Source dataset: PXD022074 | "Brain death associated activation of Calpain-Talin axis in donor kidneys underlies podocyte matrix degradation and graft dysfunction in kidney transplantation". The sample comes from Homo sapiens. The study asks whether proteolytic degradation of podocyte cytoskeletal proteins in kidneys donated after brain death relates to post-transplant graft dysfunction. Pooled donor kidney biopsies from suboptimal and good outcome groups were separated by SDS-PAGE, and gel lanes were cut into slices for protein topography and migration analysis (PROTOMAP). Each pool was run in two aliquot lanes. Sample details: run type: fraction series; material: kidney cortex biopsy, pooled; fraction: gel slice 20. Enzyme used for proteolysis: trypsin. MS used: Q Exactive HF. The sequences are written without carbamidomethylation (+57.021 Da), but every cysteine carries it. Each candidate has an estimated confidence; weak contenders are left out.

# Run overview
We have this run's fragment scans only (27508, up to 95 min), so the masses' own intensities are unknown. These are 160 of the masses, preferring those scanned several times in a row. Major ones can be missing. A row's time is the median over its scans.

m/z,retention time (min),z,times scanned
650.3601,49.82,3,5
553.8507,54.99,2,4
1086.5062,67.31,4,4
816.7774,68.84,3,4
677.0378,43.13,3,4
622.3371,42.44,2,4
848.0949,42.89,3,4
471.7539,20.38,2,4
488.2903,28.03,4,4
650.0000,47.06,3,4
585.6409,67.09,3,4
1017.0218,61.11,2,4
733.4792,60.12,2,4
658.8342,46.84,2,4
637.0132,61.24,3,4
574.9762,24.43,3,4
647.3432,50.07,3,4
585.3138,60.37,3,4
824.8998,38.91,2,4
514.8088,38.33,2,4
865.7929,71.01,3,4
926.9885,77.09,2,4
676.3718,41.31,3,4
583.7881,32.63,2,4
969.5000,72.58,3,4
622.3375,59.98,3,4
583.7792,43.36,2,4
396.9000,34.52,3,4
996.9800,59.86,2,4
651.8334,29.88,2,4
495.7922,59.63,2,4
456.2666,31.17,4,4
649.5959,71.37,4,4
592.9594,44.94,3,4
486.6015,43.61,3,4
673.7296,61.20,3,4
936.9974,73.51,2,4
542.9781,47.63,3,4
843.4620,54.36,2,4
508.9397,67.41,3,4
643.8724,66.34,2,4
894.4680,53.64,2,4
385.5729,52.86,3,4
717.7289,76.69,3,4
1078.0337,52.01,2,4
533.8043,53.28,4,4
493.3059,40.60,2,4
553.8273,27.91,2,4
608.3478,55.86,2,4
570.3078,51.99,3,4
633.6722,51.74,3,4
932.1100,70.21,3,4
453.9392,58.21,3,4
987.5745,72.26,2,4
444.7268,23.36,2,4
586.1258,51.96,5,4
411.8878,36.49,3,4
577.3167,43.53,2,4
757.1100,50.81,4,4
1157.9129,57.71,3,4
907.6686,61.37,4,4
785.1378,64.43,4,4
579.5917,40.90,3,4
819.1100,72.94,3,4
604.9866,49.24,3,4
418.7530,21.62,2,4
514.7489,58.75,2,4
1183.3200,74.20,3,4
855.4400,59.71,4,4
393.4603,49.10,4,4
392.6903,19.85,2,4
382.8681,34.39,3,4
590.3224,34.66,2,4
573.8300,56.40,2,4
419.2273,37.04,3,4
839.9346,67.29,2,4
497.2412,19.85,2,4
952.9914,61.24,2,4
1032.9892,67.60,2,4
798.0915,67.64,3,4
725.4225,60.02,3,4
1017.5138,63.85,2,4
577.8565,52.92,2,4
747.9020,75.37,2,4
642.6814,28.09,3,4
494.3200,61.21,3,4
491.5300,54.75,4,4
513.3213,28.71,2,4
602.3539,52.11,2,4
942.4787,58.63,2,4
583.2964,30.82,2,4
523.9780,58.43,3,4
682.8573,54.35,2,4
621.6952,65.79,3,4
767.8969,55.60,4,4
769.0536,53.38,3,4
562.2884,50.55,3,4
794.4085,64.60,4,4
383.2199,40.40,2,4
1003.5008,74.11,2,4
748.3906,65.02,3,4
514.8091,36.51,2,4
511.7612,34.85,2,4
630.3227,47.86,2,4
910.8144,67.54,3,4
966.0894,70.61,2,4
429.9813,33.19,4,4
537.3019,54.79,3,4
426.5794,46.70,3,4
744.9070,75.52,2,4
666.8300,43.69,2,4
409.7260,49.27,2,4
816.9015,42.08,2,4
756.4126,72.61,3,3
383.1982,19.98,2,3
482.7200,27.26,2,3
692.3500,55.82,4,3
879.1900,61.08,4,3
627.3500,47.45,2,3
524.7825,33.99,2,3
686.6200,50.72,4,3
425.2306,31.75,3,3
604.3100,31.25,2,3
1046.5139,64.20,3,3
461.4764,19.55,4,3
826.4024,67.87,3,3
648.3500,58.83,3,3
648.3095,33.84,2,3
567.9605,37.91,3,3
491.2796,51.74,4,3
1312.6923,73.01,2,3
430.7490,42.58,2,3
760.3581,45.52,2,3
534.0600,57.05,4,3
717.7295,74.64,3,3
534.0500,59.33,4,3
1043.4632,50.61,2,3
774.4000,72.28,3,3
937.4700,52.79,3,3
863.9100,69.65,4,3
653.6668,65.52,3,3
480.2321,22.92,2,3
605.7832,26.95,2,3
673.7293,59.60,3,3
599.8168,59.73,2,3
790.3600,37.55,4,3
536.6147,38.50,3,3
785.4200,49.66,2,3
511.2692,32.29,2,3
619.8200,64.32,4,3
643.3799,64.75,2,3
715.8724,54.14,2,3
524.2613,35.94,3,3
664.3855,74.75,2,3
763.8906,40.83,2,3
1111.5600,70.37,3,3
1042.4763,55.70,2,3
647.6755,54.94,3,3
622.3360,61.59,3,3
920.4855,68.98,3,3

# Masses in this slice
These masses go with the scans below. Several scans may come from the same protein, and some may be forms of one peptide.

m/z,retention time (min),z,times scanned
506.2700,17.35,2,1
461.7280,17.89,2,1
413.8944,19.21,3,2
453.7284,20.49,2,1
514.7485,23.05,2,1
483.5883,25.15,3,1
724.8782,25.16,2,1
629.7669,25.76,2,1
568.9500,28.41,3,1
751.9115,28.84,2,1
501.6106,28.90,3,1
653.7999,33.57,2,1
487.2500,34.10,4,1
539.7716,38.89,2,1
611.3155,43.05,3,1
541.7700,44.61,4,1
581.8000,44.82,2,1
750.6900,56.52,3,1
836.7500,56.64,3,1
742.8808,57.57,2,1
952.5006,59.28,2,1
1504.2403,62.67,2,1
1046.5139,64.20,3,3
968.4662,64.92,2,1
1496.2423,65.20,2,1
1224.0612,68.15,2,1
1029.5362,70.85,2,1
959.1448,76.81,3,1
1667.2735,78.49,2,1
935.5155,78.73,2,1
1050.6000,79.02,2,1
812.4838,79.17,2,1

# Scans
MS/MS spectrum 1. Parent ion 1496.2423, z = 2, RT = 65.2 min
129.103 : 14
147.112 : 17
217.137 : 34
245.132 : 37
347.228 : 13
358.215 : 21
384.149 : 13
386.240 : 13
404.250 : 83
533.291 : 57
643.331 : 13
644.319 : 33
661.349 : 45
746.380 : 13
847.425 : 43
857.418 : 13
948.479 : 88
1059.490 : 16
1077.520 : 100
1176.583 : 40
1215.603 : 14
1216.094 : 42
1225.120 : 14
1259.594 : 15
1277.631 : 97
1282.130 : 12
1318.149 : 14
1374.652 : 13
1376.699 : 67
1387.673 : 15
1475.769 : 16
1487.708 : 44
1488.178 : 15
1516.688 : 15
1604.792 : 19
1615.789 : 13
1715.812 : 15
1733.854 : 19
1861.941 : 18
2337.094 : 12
Peak annotations: y(1)-18 at 129.103 | y(1) at 147.112 | a(2) at 217.137 | b(2) at 245.132 | y(3) at 347.228 | b(3) at 358.215 | y(4)-18 at 386.240 | y(4) at 404.250 | y(5) at 533.291 | y(6)-18 at 643.331 | y(6)-17 at 644.319 | y(6) at 661.349 | y(7) at 847.425 | b(8) at 857.418 | y(8) at 948.479 | y(9) at 1077.520 | y(10) at 1176.583 | y(21)-18^2 at 1215.603 | y(21)-17^2 at 1216.094 | y(11) at 1277.631 | y(22)^2 at 1282.130 | y(12) at 1376.699 | b(12) at 1387.673 | y(13) at 1475.769 | prec-17^2 at 1487.708 | b(13) at 1516.688 | y(14) at 1604.792 | b(14) at 1615.789 | y(15) at 1733.854 | y(16) at 1861.941
Sequence: MLLADQGQSWKEEVVTVETWQEGSLK
Estimated confidence: 0.99

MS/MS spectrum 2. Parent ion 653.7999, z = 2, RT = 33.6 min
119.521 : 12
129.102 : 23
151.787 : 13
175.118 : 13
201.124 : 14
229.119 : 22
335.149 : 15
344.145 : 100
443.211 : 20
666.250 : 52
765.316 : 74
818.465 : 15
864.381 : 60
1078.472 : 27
Peak annotations: y(1) at 175.118 | a(2) at 201.124 | b(2) at 229.119 | y(2) at 335.149 | b(3) at 344.145 | b(4) at 443.211 | y(5) at 666.250 | y(6) at 765.316 | y(7) at 864.381 | y(9) at 1078.472
Sequence: VEDVVVSDECR
Estimated confidence: 0.99

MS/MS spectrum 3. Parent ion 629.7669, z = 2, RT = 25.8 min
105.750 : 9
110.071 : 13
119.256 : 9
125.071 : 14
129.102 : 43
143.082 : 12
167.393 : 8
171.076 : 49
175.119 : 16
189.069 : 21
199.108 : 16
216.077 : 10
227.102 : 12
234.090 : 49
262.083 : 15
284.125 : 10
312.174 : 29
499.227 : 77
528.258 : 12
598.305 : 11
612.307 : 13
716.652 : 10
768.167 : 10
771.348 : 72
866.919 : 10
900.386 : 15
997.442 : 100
Peak annotations: immonium H at 110.071 | y(1) at 175.119 | internal-TP at 199.108 | internal-PE at 227.102 | a(2) at 234.090 | b(2) at 262.083 | y(2) at 312.174 | y(8)^2 at 499.227 | y(4) at 528.258 | y(6) at 771.348 | y(7) at 900.386 | y(8) at 997.442
Sequence: CTPEGWSEHR
Estimated confidence: 0.99

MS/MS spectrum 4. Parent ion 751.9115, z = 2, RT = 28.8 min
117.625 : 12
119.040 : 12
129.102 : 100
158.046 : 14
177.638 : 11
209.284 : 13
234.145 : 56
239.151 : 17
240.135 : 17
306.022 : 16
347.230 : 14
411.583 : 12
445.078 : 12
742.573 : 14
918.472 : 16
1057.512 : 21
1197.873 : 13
Peak annotations: y(1)-18 at 129.102 | y(2) at 234.145 | b(2)-18 at 239.151 | b(2)-17 at 240.135 | y(3) at 347.230 | y(9) at 918.472 | b(11) at 1057.512
Sequence: KQGGITSDQAAVISK
Estimated confidence: 0.90

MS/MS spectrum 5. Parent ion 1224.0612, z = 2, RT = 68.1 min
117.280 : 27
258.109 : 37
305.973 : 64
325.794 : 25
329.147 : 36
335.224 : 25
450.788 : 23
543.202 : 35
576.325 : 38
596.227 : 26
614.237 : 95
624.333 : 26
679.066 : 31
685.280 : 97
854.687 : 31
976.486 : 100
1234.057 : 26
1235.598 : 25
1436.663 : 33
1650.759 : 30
Peak annotations: a(2) at 258.109 | b(4) at 543.202 | y(4) at 576.325 | b(5)-18 at 596.227 | b(5) at 614.237 | b(6) at 685.280 | y(8) at 976.486
Sequence: (+42.01)-DQQEAALVDMVNDGVEDLRCK
Estimated confidence: 0.35

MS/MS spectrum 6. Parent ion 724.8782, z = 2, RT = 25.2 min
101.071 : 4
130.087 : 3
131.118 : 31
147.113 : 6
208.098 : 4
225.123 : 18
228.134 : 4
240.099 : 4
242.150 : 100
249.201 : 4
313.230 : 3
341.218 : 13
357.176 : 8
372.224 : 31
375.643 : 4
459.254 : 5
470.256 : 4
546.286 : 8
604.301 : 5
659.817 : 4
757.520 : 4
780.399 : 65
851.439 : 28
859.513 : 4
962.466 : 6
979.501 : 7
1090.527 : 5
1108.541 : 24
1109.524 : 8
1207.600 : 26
Peak annotations: immonium Q at 101.071 | y(1)-17 at 130.087 | y(1) at 147.113 | b(2)-17 at 225.123 | internal-QV at 228.134 | b(2) at 242.150 | b(3) at 341.218 | internal-QVE at 357.176 | y(4) at 372.224 | y(5) at 459.254 | b(4) at 470.256 | y(6) at 546.286 | y(12)^2 at 604.301 | y(13)-17^2 at 659.817 | y(8) at 780.399 | y(9) at 851.439 | y(10)-17 at 962.466 | y(10) at 979.501 | y(11)-18 at 1090.527 | y(11) at 1108.541 | y(12) at 1207.600
Sequence: LQVEQAPHSSPGAK
Estimated confidence: 0.99

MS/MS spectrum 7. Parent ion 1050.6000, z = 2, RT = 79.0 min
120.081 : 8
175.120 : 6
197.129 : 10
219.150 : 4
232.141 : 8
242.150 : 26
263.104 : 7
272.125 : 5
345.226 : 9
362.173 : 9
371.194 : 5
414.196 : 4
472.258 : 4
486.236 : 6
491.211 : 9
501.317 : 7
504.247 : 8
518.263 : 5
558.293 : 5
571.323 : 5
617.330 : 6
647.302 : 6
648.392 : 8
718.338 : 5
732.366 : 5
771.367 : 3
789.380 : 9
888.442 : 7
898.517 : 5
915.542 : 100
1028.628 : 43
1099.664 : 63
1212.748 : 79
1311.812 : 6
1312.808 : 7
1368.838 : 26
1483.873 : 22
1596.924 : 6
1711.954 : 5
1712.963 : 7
Peak annotations: immonium F at 120.081 | y(1) at 175.120 | y(2) at 232.141 | b(3) at 242.150 | internal-FD at 263.104 | internal-DGV at 272.125 | y(3) at 345.226 | internal-VFD at 362.173 | internal-PAVFG at 472.258 | b(5)-18 at 486.236 | internal-FDLD at 491.211 | y(5) at 501.317 | b(5) at 504.247 | internal-PAVFGV at 571.323 | b(6) at 617.330 | b(7) at 732.366 | b(8)-18 at 771.367 | b(8) at 789.380 | b(9) at 888.442 | y(9)-17 at 898.517 | y(9) at 915.542 | y(10) at 1028.628 | y(11) at 1099.664 | y(12) at 1212.748 | y(13) at 1311.812 | y(13) M+1 at 1312.808 | y(14) at 1368.838 | y(15) at 1483.873
Sequence: AAVFDLDGVLALPAVFGVLGR
Estimated confidence: 0.99

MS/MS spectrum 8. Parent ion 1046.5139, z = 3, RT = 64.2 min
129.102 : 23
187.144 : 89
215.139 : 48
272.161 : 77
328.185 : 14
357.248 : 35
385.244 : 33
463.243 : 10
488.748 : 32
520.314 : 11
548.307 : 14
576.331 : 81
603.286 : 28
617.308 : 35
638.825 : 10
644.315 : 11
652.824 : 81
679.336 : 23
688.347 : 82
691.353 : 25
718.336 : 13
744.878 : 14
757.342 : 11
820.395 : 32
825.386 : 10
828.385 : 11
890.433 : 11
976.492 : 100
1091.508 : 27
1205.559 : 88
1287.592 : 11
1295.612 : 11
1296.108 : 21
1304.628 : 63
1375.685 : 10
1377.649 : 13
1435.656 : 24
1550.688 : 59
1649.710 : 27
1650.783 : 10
Peak annotations: y(1)-18 at 129.102 | a(2) at 187.144 | b(2) at 215.139 | b(3) at 272.161 | internal-LVD at 328.185 | a(4) at 357.248 | b(4) at 385.244 | y(3) at 463.243 | y(8)^2 at 488.748 | a(5) at 520.314 | b(5) at 548.307 | y(4) at 576.331 | y(10)^2 at 603.286 | b(11)^2 at 617.308 | b(12)-17^2 at 644.315 | b(12)^2 at 652.824 | b(13)-18^2 at 679.336 | b(13)^2 at 688.347 | y(5) at 691.353 | y(12)^2 at 718.336 | b(14)^2 at 744.878 | y(6) at 820.395 | y(14)^2 at 825.386 | b(9) at 976.492 | y(9) at 1091.508 | y(10) at 1205.559 | y(11)-17 at 1287.592 | y(23)^2 at 1295.612 | y(23)^2 M+1 at 1296.108 | b(12) at 1304.628 | b(13) at 1375.685 | y(12) at 1435.656 | y(13) at 1550.688
Sequence: TLGLYGKDQQEAALVDMVNDGVEDLRCK
Estimated confidence: 0.99

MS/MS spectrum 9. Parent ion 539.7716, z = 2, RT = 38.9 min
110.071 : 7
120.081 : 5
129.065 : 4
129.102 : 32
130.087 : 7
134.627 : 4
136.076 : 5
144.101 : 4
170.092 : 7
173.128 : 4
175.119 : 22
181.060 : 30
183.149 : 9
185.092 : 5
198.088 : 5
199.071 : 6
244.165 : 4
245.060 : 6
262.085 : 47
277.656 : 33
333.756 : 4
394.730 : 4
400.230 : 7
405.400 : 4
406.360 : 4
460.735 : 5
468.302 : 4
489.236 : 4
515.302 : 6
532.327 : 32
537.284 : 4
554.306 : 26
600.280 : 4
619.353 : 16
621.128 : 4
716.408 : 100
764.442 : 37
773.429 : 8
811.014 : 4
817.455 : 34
Peak annotations: immonium F at 120.081 | y(1) at 175.119 | internal-PS at 185.092 | b(2)-64 at 198.088 | b(2)-17 at 245.060 | b(2) at 262.085 | y(7)-18^2 at 400.230 | y(4)-17 at 515.302 | y(4) at 532.327 | y(5) at 619.353 | y(6) at 716.408 | y(7) at 817.455
Sequence: NM(+15.99)TPSPFLR
Estimated confidence: 0.99

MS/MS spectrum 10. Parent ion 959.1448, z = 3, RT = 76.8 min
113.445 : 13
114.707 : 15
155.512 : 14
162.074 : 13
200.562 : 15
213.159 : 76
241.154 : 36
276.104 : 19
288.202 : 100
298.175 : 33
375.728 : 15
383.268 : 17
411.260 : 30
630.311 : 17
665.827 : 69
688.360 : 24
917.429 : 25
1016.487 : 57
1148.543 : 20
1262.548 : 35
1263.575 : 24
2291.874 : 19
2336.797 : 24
Peak annotations: a(2) at 213.159 | b(2) at 241.154 | y(2) at 288.202 | b(3) at 298.175 | b(4) at 411.260 | b(11)^2 at 630.311 | b(12)^2 at 665.827 | y(6) at 688.360 | y(8) at 917.429 | y(9) at 1016.487 | y(11) at 1262.548
Sequence: (+26.02)-TLGLYGKDQQEAALVDMVNDGVEDLR
Estimated confidence: 0.40

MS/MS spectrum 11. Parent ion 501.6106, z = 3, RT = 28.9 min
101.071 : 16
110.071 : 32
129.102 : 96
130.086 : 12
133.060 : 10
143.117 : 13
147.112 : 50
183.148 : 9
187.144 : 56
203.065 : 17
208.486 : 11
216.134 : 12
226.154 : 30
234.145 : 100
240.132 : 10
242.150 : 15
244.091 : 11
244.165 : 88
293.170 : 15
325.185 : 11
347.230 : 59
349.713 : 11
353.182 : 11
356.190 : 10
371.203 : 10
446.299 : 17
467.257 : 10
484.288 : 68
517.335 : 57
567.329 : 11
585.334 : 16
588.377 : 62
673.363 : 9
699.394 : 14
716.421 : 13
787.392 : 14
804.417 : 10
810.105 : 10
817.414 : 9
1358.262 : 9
Peak annotations: immonium Q at 101.071 | y(1)-18 at 129.102 | y(1)-17 at 130.086 | y(1) at 147.112 | internal-SD at 203.065 | y(2)-18 at 216.134 | y(2) at 234.145 | b(2)-17 at 240.132 | internal-AAV at 242.150 | internal-DQ at 244.091 | b(6)^2 at 293.170 | y(3) at 347.230 | y(7)-18^2 at 349.713 | internal-QGGI at 356.190 | b(4) at 371.203 | y(4) at 446.299 | b(5)-17 at 467.257 | b(5) at 484.288 | y(5) at 517.335 | b(6)-18 at 567.329 | b(6) at 585.334 | y(6) at 588.377 | y(7)-17 at 699.394 | y(7) at 716.421 | b(8) at 787.392
Sequence: KQGGITSDQAAVISK
Estimated confidence: 0.99

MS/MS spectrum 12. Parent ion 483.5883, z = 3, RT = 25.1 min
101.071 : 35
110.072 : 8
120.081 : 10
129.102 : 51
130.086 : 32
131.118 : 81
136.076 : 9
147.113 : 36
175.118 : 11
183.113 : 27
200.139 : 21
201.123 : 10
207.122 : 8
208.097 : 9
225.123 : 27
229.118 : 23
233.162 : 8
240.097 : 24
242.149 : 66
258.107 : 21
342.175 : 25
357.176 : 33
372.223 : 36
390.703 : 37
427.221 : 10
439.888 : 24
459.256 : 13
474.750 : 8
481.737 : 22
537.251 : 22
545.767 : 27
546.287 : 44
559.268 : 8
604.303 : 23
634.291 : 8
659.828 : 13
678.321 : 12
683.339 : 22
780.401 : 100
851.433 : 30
Same neutral mass as scan 6, in a different charge state and at about the same time. Recurring here: that scan's b(2), y(1), y(4), y(5), y(6), y(8), y(9) and y(12)^2.
Peak annotations: immonium Q at 101.071 | immonium H at 110.072 | y(1)-18 at 129.102 | y(1)-17 at 130.086 | y(1) at 147.113 | y(2)-18 at 200.139 | y(2)-17 at 201.123 | b(2)-17 at 225.123 | internal-VE at 229.118 | internal-EQ-18 at 240.097 | b(2) at 242.149 | internal-EQ at 258.107 | y(7)^2 at 342.175 | internal-QVE at 357.176 | y(4) at 372.223 | y(8)^2 at 390.703 | y(5) at 459.256 | y(10)-17^2 at 481.737 | y(11)-18^2 at 545.767 | y(6) at 546.287 | y(12)^2 at 604.303 | y(13)-17^2 at 659.828 | y(7) at 683.339 | y(8) at 780.401 | y(9) at 851.433
Sequence: LQVEQAPHSSPGAK
Estimated confidence: 0.99

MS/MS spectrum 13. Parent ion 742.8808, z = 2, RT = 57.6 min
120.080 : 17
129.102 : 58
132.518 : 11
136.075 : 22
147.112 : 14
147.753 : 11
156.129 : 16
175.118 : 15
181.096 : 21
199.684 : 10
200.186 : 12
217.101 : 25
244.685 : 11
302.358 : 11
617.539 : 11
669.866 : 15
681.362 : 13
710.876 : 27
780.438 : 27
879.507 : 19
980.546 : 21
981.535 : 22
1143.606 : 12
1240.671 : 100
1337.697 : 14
Peak annotations: immonium F at 120.080 | immonium Y at 136.075 | y(1) at 175.118 | b(2)-64 at 181.096 | a(2) at 217.101 | y(5) at 681.362 | y(6) at 780.438 | y(7) at 879.507 | y(8) at 980.546 | y(9) at 1143.606 | y(10) at 1240.671
Sequence: M(+15.99)PPYTVVYFPVR
Estimated confidence: 0.99

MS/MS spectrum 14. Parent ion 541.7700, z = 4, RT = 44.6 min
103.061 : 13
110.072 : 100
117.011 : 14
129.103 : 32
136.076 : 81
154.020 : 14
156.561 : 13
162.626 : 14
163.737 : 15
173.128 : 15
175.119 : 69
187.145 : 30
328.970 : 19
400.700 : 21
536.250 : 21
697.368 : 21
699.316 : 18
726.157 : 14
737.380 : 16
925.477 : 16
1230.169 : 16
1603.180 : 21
Peak annotations: no assignments
Sequence: none found

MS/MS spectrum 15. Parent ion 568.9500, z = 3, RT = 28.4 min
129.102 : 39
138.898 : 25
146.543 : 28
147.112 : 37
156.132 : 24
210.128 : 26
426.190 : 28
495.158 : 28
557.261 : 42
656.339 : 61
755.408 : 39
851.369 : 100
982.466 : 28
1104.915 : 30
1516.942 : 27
Peak annotations: y(1)-18 at 129.102 | y(1) at 147.112 | y(7)^2 at 426.190 | b(6) at 656.339 | b(7) at 755.408 | y(7) at 851.369
Sequence: GRVEDVVVSDECRGK
Estimated confidence: 0.90

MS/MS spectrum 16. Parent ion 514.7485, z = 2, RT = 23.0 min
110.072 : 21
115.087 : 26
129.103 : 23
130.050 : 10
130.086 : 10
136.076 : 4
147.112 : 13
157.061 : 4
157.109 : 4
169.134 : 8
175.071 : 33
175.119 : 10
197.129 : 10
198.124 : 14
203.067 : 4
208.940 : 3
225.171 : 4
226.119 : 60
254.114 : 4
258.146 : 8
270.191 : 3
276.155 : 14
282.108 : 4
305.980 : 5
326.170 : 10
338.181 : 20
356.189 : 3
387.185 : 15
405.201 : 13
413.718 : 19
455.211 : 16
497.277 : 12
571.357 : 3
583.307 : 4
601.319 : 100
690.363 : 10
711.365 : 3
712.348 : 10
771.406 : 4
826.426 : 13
Peak annotations: y(1)-18 at 129.103 | y(1)-17 at 130.086 | y(1) at 147.112 | internal-PV-28 at 169.134 | a(2) at 175.071 | internal-PV at 197.129 | internal-PQ-28 at 198.124 | b(2) at 203.067 | internal-PQ at 226.119 | y(2)-18 at 258.146 | y(2) at 276.155 | b(3)-18 at 282.108 | internal-PVE at 326.170 | y(6)-18^2 at 356.189 | y(3)-18 at 387.185 | y(3) at 405.201 | y(7)^2 at 413.718 | internal-PVEE at 455.211 | y(5)-18 at 583.307 | y(5) at 601.319 | y(6)-18 at 711.365 | y(6)-17 at 712.348 | y(7) at 826.426
Sequence: DSPQPVEEK
Estimated confidence: 0.99

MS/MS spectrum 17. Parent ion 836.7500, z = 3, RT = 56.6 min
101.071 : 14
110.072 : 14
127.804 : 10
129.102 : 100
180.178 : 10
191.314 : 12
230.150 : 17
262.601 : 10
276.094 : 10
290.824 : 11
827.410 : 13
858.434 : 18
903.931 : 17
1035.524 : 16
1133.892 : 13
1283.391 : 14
Peak annotations: no assignments
Sequence: unknown

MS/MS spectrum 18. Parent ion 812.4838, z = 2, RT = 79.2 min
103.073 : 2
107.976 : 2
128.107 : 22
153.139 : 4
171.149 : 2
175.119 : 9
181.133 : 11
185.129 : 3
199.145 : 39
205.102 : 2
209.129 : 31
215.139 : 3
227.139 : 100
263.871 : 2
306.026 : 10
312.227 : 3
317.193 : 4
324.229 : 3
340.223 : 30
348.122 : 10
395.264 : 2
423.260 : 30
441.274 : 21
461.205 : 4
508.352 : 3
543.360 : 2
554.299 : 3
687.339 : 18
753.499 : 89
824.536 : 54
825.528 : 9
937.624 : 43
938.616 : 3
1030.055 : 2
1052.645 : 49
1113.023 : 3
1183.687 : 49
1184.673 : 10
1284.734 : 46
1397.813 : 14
Peak annotations: a(1) at 128.107 | y(1) at 175.119 | internal-AL at 185.129 | a(2) at 199.145 | b(2)-18 at 209.129 | internal-LT at 215.139 | b(2) at 227.139 | a(3) at 312.227 | y(3) at 317.193 | internal-PLL at 324.229 | b(3) at 340.223 | internal-TMD at 348.122 | internal-LAPL at 395.264 | b(4)-18 at 423.260 | b(4) at 441.274 | internal-LTMD at 461.205 | internal-PLLLA at 508.352 | y(5) at 543.360 | b(5)-18 at 554.299 | b(6) at 687.339 | y(7) at 753.499 | y(8) at 824.536 | y(9) at 937.624 | y(10) at 1052.645 | y(11) at 1183.687 | y(12) at 1284.734 | y(13) at 1397.813
Sequence: (+42.01)-LALTMDLAPLLLAAR
Estimated confidence: 0.85

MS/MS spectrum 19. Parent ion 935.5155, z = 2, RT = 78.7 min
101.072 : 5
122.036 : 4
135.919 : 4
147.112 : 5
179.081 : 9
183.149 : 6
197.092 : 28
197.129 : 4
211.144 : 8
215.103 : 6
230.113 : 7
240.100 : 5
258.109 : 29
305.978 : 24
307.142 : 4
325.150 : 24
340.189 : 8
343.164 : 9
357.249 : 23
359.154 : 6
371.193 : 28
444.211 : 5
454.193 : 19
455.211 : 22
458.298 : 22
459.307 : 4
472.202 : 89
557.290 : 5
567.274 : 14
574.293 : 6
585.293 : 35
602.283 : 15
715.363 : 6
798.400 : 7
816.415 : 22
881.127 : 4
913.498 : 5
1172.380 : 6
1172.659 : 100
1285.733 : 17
Peak annotations: immonium Q at 101.072 | y(1) at 147.112 | internal-IP-28 at 183.149 | b(2)-18 at 197.092 | internal-IP at 211.144 | b(2) at 215.103 | internal-TQ at 230.113 | internal-QE-18 at 240.100 | internal-QE at 258.109 | b(3)-18 at 325.150 | internal-PIE at 340.189 | b(3) at 343.164 | y(3) at 357.249 | internal-TQE at 359.154 | internal-QEL at 371.193 | a(4) at 444.211 | b(4)-18 at 454.193 | internal-PIED at 455.211 | y(4) at 458.298 | b(4) at 472.202 | a(5) at 557.290 | b(5)-18 at 567.274 | b(5) at 585.293 | internal-PIEDF at 602.283 | internal-PIEDFI at 715.363 | y(10) at 1172.659 | y(11) at 1285.733
Sequence: (+42.01)-ATQELIPIEDFITPLK
Estimated confidence: 0.85

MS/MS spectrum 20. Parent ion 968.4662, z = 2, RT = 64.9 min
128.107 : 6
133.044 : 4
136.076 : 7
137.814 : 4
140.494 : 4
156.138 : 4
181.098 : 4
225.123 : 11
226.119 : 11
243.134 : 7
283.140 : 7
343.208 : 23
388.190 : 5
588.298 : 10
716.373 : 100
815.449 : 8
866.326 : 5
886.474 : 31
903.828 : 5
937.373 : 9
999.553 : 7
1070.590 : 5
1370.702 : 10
Peak annotations: a(1) at 128.107 | immonium C(cam) at 133.044 | immonium Y at 136.076 | b(2)-18 at 225.123 | b(2) at 243.134 | y(3) at 343.208 | b(3)-18 at 388.190 | y(6) at 716.373 | y(7) at 815.449 | b(8) at 866.326 | y(8) at 886.474 | b(9) at 937.373 | y(9) at 999.553 | y(10) at 1070.590 | y(14) at 1370.702
Sequence: (+42.01)-LSYCGGGEALAVPFEPAR
Estimated confidence: 0.40

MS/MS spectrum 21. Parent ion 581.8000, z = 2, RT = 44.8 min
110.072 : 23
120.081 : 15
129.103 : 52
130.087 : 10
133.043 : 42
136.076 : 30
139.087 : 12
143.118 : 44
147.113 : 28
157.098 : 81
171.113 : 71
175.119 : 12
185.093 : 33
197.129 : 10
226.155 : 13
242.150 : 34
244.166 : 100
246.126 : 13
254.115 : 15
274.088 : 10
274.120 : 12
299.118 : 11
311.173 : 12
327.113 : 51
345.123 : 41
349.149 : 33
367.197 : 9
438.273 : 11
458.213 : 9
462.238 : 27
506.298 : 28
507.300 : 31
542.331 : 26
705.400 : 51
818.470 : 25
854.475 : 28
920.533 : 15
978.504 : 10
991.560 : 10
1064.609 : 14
Peak annotations: y(1)-18 at 129.103 | y(1)-17 at 130.087 | immonium C(cam) at 133.043 | immonium Y at 136.076 | y(1) at 147.113 | a(2) at 157.098 | b(2) at 185.093 | y(2)-18 at 226.155 | internal-QL at 242.150 | y(2) at 244.166 | b(3)-18 at 327.113 | b(3) at 345.123 | internal-YGQ at 349.149 | b(4) at 458.213 | internal-LYGQ at 462.238 | y(5) at 542.331 | y(6) at 705.400 | y(7) at 818.470 | y(8) at 978.504
Sequence: (+26.02)-ASCLYGQLPK
Estimated confidence: 0.90

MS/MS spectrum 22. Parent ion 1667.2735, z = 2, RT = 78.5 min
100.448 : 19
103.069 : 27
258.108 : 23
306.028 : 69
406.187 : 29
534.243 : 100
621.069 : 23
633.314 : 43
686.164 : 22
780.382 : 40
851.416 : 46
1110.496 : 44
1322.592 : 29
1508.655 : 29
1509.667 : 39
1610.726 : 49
Peak annotations: internal-QE at 258.108 | y(3) at 406.187 | y(4) at 534.243 | y(5) at 633.314 | y(6) at 780.382 | y(7) at 851.416 | b(9) at 1110.496 | y(11) at 1322.592 | y(13) at 1508.655 | y(13) M+1 at 1509.667
Sequence: FAQENELMFLETSALTGENVEEAFVQCAR
Estimated confidence: 0.90

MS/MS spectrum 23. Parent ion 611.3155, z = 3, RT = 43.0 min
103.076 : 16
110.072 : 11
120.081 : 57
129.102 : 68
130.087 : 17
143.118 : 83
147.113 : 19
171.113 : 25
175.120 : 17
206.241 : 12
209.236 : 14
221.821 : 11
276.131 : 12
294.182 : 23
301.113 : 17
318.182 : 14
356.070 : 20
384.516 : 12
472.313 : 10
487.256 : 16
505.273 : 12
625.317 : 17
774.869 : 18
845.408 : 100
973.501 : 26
Peak annotations: immonium F at 120.081 | a(2) at 143.118 | b(2) at 171.113 | y(1) at 175.120 | internal-FQ at 276.131 | internal-NDA at 301.113 | y(10)^2 at 487.256 | y(5) at 505.273 | y(15)^2 at 774.869 | y(9) at 845.408 | y(10) at 973.501
Sequence: GLLNDAFQKGGPEGATTR
Estimated confidence: 0.90

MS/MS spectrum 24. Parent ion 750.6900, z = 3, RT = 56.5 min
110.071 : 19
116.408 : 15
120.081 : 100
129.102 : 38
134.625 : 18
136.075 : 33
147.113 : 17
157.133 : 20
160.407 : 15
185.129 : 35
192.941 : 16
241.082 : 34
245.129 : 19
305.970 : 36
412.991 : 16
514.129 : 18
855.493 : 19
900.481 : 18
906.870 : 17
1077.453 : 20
Peak annotations: no assignments
Sequence: no reliable match

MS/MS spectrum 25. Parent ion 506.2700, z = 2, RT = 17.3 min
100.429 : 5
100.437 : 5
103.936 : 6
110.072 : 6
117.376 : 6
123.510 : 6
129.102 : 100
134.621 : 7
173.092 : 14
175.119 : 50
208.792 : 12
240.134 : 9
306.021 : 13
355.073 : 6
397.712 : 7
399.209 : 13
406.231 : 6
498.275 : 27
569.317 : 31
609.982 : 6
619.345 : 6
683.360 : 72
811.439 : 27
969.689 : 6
Peak annotations: immonium H at 110.072 | a(2) at 173.092 | y(1) at 175.119 | y(7)-17^2 at 397.712 | y(3) at 399.209 | y(7)^2 at 406.231 | y(4) at 498.275 | y(5) at 569.317 | y(6) at 683.360
Sequence: AEKNAVSHR
Estimated confidence: 0.99

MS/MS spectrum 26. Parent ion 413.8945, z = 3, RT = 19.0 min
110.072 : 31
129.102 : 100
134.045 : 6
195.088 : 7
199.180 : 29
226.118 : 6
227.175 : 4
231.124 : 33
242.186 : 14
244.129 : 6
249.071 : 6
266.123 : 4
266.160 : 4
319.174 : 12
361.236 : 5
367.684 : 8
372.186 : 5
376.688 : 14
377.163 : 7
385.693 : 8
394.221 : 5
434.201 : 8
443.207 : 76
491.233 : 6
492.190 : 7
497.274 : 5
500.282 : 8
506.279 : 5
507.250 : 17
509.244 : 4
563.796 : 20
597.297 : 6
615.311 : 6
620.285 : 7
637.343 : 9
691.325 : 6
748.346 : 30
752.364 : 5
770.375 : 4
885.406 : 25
Peak annotations: y(1)-18 at 129.102 | a(2) at 199.180 | b(2) at 227.175 | y(6)-18^2 at 376.688 | y(6)^2 at 385.693 | y(7)-18^2 at 434.201 | y(7)^2 at 443.207 | y(8)^2 at 507.250 | y(9)^2 at 563.796 | y(6)-18 at 752.364 | y(6) at 770.375 | y(7) at 885.406
Sequence: LIKDLESM(+15.99)FK
Estimated confidence: 0.90

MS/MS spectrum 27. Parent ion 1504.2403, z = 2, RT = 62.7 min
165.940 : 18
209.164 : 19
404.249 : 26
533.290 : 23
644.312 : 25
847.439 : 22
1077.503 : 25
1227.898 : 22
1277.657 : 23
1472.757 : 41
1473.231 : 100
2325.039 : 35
Against scan 1, this peptide measures about 16.00 Da heavier. Shared peaks include scan 1's y(4), y(5), y(7), y(9) and y(11).
Peak annotations: y(4) at 404.249 | y(5) at 533.290 | y(6)-17 at 644.312 | y(7) at 847.439 | y(9) at 1077.503 | y(11) at 1277.657
Sequence: M(+15.99)LLADQGQSWKEEVVTVETWQEGSLK
Estimated confidence: 0.60

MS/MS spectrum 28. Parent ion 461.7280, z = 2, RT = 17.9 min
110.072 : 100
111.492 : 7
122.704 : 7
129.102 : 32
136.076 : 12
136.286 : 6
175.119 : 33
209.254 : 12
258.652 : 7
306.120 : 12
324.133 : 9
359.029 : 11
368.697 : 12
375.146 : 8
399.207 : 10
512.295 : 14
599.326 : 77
Peak annotations: immonium H at 110.072 | y(1) at 175.119 | b(3)-18 at 306.120 | b(3) at 324.133 | y(6)^2 at 368.697 | y(3) at 399.207 | y(4) at 512.295 | y(5) at 599.326
Sequence: EGHSLSHR
Estimated confidence: 0.99

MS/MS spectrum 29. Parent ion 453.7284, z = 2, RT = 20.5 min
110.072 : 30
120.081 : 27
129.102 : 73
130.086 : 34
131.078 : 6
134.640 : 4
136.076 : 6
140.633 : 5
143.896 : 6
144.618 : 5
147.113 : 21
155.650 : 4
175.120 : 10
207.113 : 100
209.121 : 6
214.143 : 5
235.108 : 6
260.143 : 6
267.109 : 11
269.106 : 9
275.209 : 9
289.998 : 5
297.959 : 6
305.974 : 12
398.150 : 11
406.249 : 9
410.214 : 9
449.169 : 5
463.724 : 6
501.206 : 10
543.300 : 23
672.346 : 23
Peak annotations: immonium H at 110.072 | immonium F at 120.081 | y(1)-18 at 129.102 | y(1)-17 at 130.086 | y(1) at 147.113 | a(2) at 207.113 | b(2) at 235.108 | internal-MK at 260.143 | internal-EH at 267.109 | internal-HM at 269.106 | y(2) at 275.209 | internal-EHM at 398.150 | y(3) at 406.249 | y(6)^2 at 410.214 | b(4) at 501.206 | y(4) at 543.300 | y(5) at 672.346
Sequence: SFEHMKK
Estimated confidence: 0.99

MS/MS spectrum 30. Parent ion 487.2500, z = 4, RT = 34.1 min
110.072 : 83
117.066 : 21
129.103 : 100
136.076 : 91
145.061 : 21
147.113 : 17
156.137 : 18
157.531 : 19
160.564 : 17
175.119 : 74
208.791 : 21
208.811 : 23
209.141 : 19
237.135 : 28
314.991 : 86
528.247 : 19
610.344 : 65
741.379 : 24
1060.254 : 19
Peak annotations: no assignments
Sequence: unknown

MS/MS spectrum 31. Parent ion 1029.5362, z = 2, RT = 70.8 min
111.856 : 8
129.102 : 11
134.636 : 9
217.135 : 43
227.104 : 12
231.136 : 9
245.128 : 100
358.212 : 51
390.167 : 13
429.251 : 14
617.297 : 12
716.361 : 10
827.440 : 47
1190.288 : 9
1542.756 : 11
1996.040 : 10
Peak annotations: a(2) at 217.135 | internal-PE at 227.104 | b(2) at 245.128 | b(3) at 358.212 | internal-PEY at 390.167 | b(4) at 429.251 | y(6) at 617.297 | internal-PEYVNL at 716.361 | y(8) at 827.440
Sequence: (+26.02)-AFLASPEYVNLPINGNGKQ
Estimated confidence: 0.40

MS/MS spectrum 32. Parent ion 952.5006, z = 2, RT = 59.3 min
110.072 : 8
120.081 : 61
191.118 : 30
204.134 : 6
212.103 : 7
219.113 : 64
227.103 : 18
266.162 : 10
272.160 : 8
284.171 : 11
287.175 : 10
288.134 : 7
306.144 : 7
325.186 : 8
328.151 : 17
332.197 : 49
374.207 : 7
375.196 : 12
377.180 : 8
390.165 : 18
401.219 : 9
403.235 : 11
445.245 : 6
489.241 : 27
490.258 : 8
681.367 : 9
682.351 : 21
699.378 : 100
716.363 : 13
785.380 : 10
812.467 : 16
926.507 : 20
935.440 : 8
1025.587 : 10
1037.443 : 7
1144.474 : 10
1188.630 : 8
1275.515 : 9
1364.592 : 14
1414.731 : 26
Peak annotations: immonium F at 120.081 | a(2) at 191.118 | y(2) at 204.134 | b(2) at 219.113 | internal-PE at 227.103 | internal-LAS at 272.160 | internal-NLP at 325.186 | b(3) at 332.197 | y(4) at 375.196 | internal-YVN at 377.180 | internal-PEY at 390.165 | b(4) at 403.235 | y(5) at 489.241 | y(7)-17 at 682.351 | y(7) at 699.378 | b(7) at 716.363 | y(8) at 812.467 | y(9) at 926.507 | y(10) at 1025.587 | y(11) at 1188.630 | y(13) at 1414.731
Sequence: AFLASPEYVNLPINGNGK
Estimated confidence: 0.99

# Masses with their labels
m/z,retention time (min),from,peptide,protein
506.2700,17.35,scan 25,AEKNAVSHR,ITPA
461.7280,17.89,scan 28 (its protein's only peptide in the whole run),EGHSLSHR,ACSF3 (rests on one peptide)
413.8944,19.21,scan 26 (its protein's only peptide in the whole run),LIKDLESM(+15.99)FK,EFHD1 (rests on one peptide)
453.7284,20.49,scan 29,SFEHMKK,GNPNAT1
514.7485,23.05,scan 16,DSPQPVEEK,UQCC1
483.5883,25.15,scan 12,LQVEQAPHSSPGAK,HDDC3
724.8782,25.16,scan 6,LQVEQAPHSSPGAK,HDDC3
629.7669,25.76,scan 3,CTPEGWSEHR,HDDC3
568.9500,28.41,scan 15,GRVEDVVVSDECRGK,GNPNAT1
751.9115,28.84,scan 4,KQGGITSDQAAVISK,COMMD1
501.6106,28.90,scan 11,KQGGITSDQAAVISK,COMMD1
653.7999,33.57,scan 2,VEDVVVSDECR,GNPNAT1
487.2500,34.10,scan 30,unassigned,-
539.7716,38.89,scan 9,NM(+15.99)TPSPFLR,MRPS25
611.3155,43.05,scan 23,GLLNDAFQKGGPEGATTR,EPHX2
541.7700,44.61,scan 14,unassigned,-
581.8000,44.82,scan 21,(+26.02)-ASCLYGQLPK,GSTP1
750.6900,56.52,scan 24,unassigned,-
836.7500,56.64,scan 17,unassigned,-
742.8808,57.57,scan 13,M(+15.99)PPYTVVYFPVR,GSTP1
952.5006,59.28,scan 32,AFLASPEYVNLPINGNGK,GSTP1
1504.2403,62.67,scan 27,M(+15.99)LLADQGQSWKEEVVTVETWQEGSLK (uncertain),"GSTP1, if the peptide is right"
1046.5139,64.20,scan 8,TLGLYGKDQQEAALVDMVNDGVEDLRCK,GSTP1
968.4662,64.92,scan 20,(+42.01)-LSYCGGGEALAVPFEPAR (only a guess),"C8orf82, if the peptide is right"
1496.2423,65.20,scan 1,MLLADQGQSWKEEVVTVETWQEGSLK,GSTP1
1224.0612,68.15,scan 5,(+42.01)-DQQEAALVDMVNDGVEDLRCK (only a guess),"GSTP1, if the peptide is right"
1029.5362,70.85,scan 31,(+26.02)-AFLASPEYVNLPINGNGKQ (only a guess),"GSTP1, if the peptide is right"
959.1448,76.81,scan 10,(+26.02)-TLGLYGKDQQEAALVDMVNDGVEDLR (only a guess),"GSTP1, if the peptide is right"
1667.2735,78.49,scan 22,FAQENELMFLETSALTGENVEEAFVQCAR,RAB4A
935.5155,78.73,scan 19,(+42.01)-ATQELIPIEDFITPLK,MRPL40
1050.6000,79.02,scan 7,AAVFDLDGVLALPAVFGVLGR,EPHX2
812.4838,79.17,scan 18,(+42.01)-LALTMDLAPLLLAAR,C8orf82

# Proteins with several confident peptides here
- Scans 1, 8, 13, 21 and 32: 5 peptides of Glutathione S-transferase P (GSTP1, P09211). These scans cover residues 1-12, 20-55, 76-103 and 192-209 of its 210 residues. Scans 5, 10, 27 and 31 may belong here too.
- Scans 2, 15 and 29: 3 peptides of Glucosamine 6-phosphate N-acetyltransferase (GNPNAT1, Q96EK6). These scans cover residues 74-80 and 117-131 of its 184 residues.
- Scans 3, 6 and 12: 2 peptides of Guanosine-3',5'-bis(diphosphate) 3'-pyrophosphohydrolase MESH1 (HDDC3, Q8N4P3). These scans cover residues 103-116 and 133-142 of its 179 residues.
- Scans 7 and 23: 2 peptides of Bifunctional epoxide hydrolase 2 (EPHX2, P34913). These scans cover residues 5-25 and 35-52 of its 555 residues.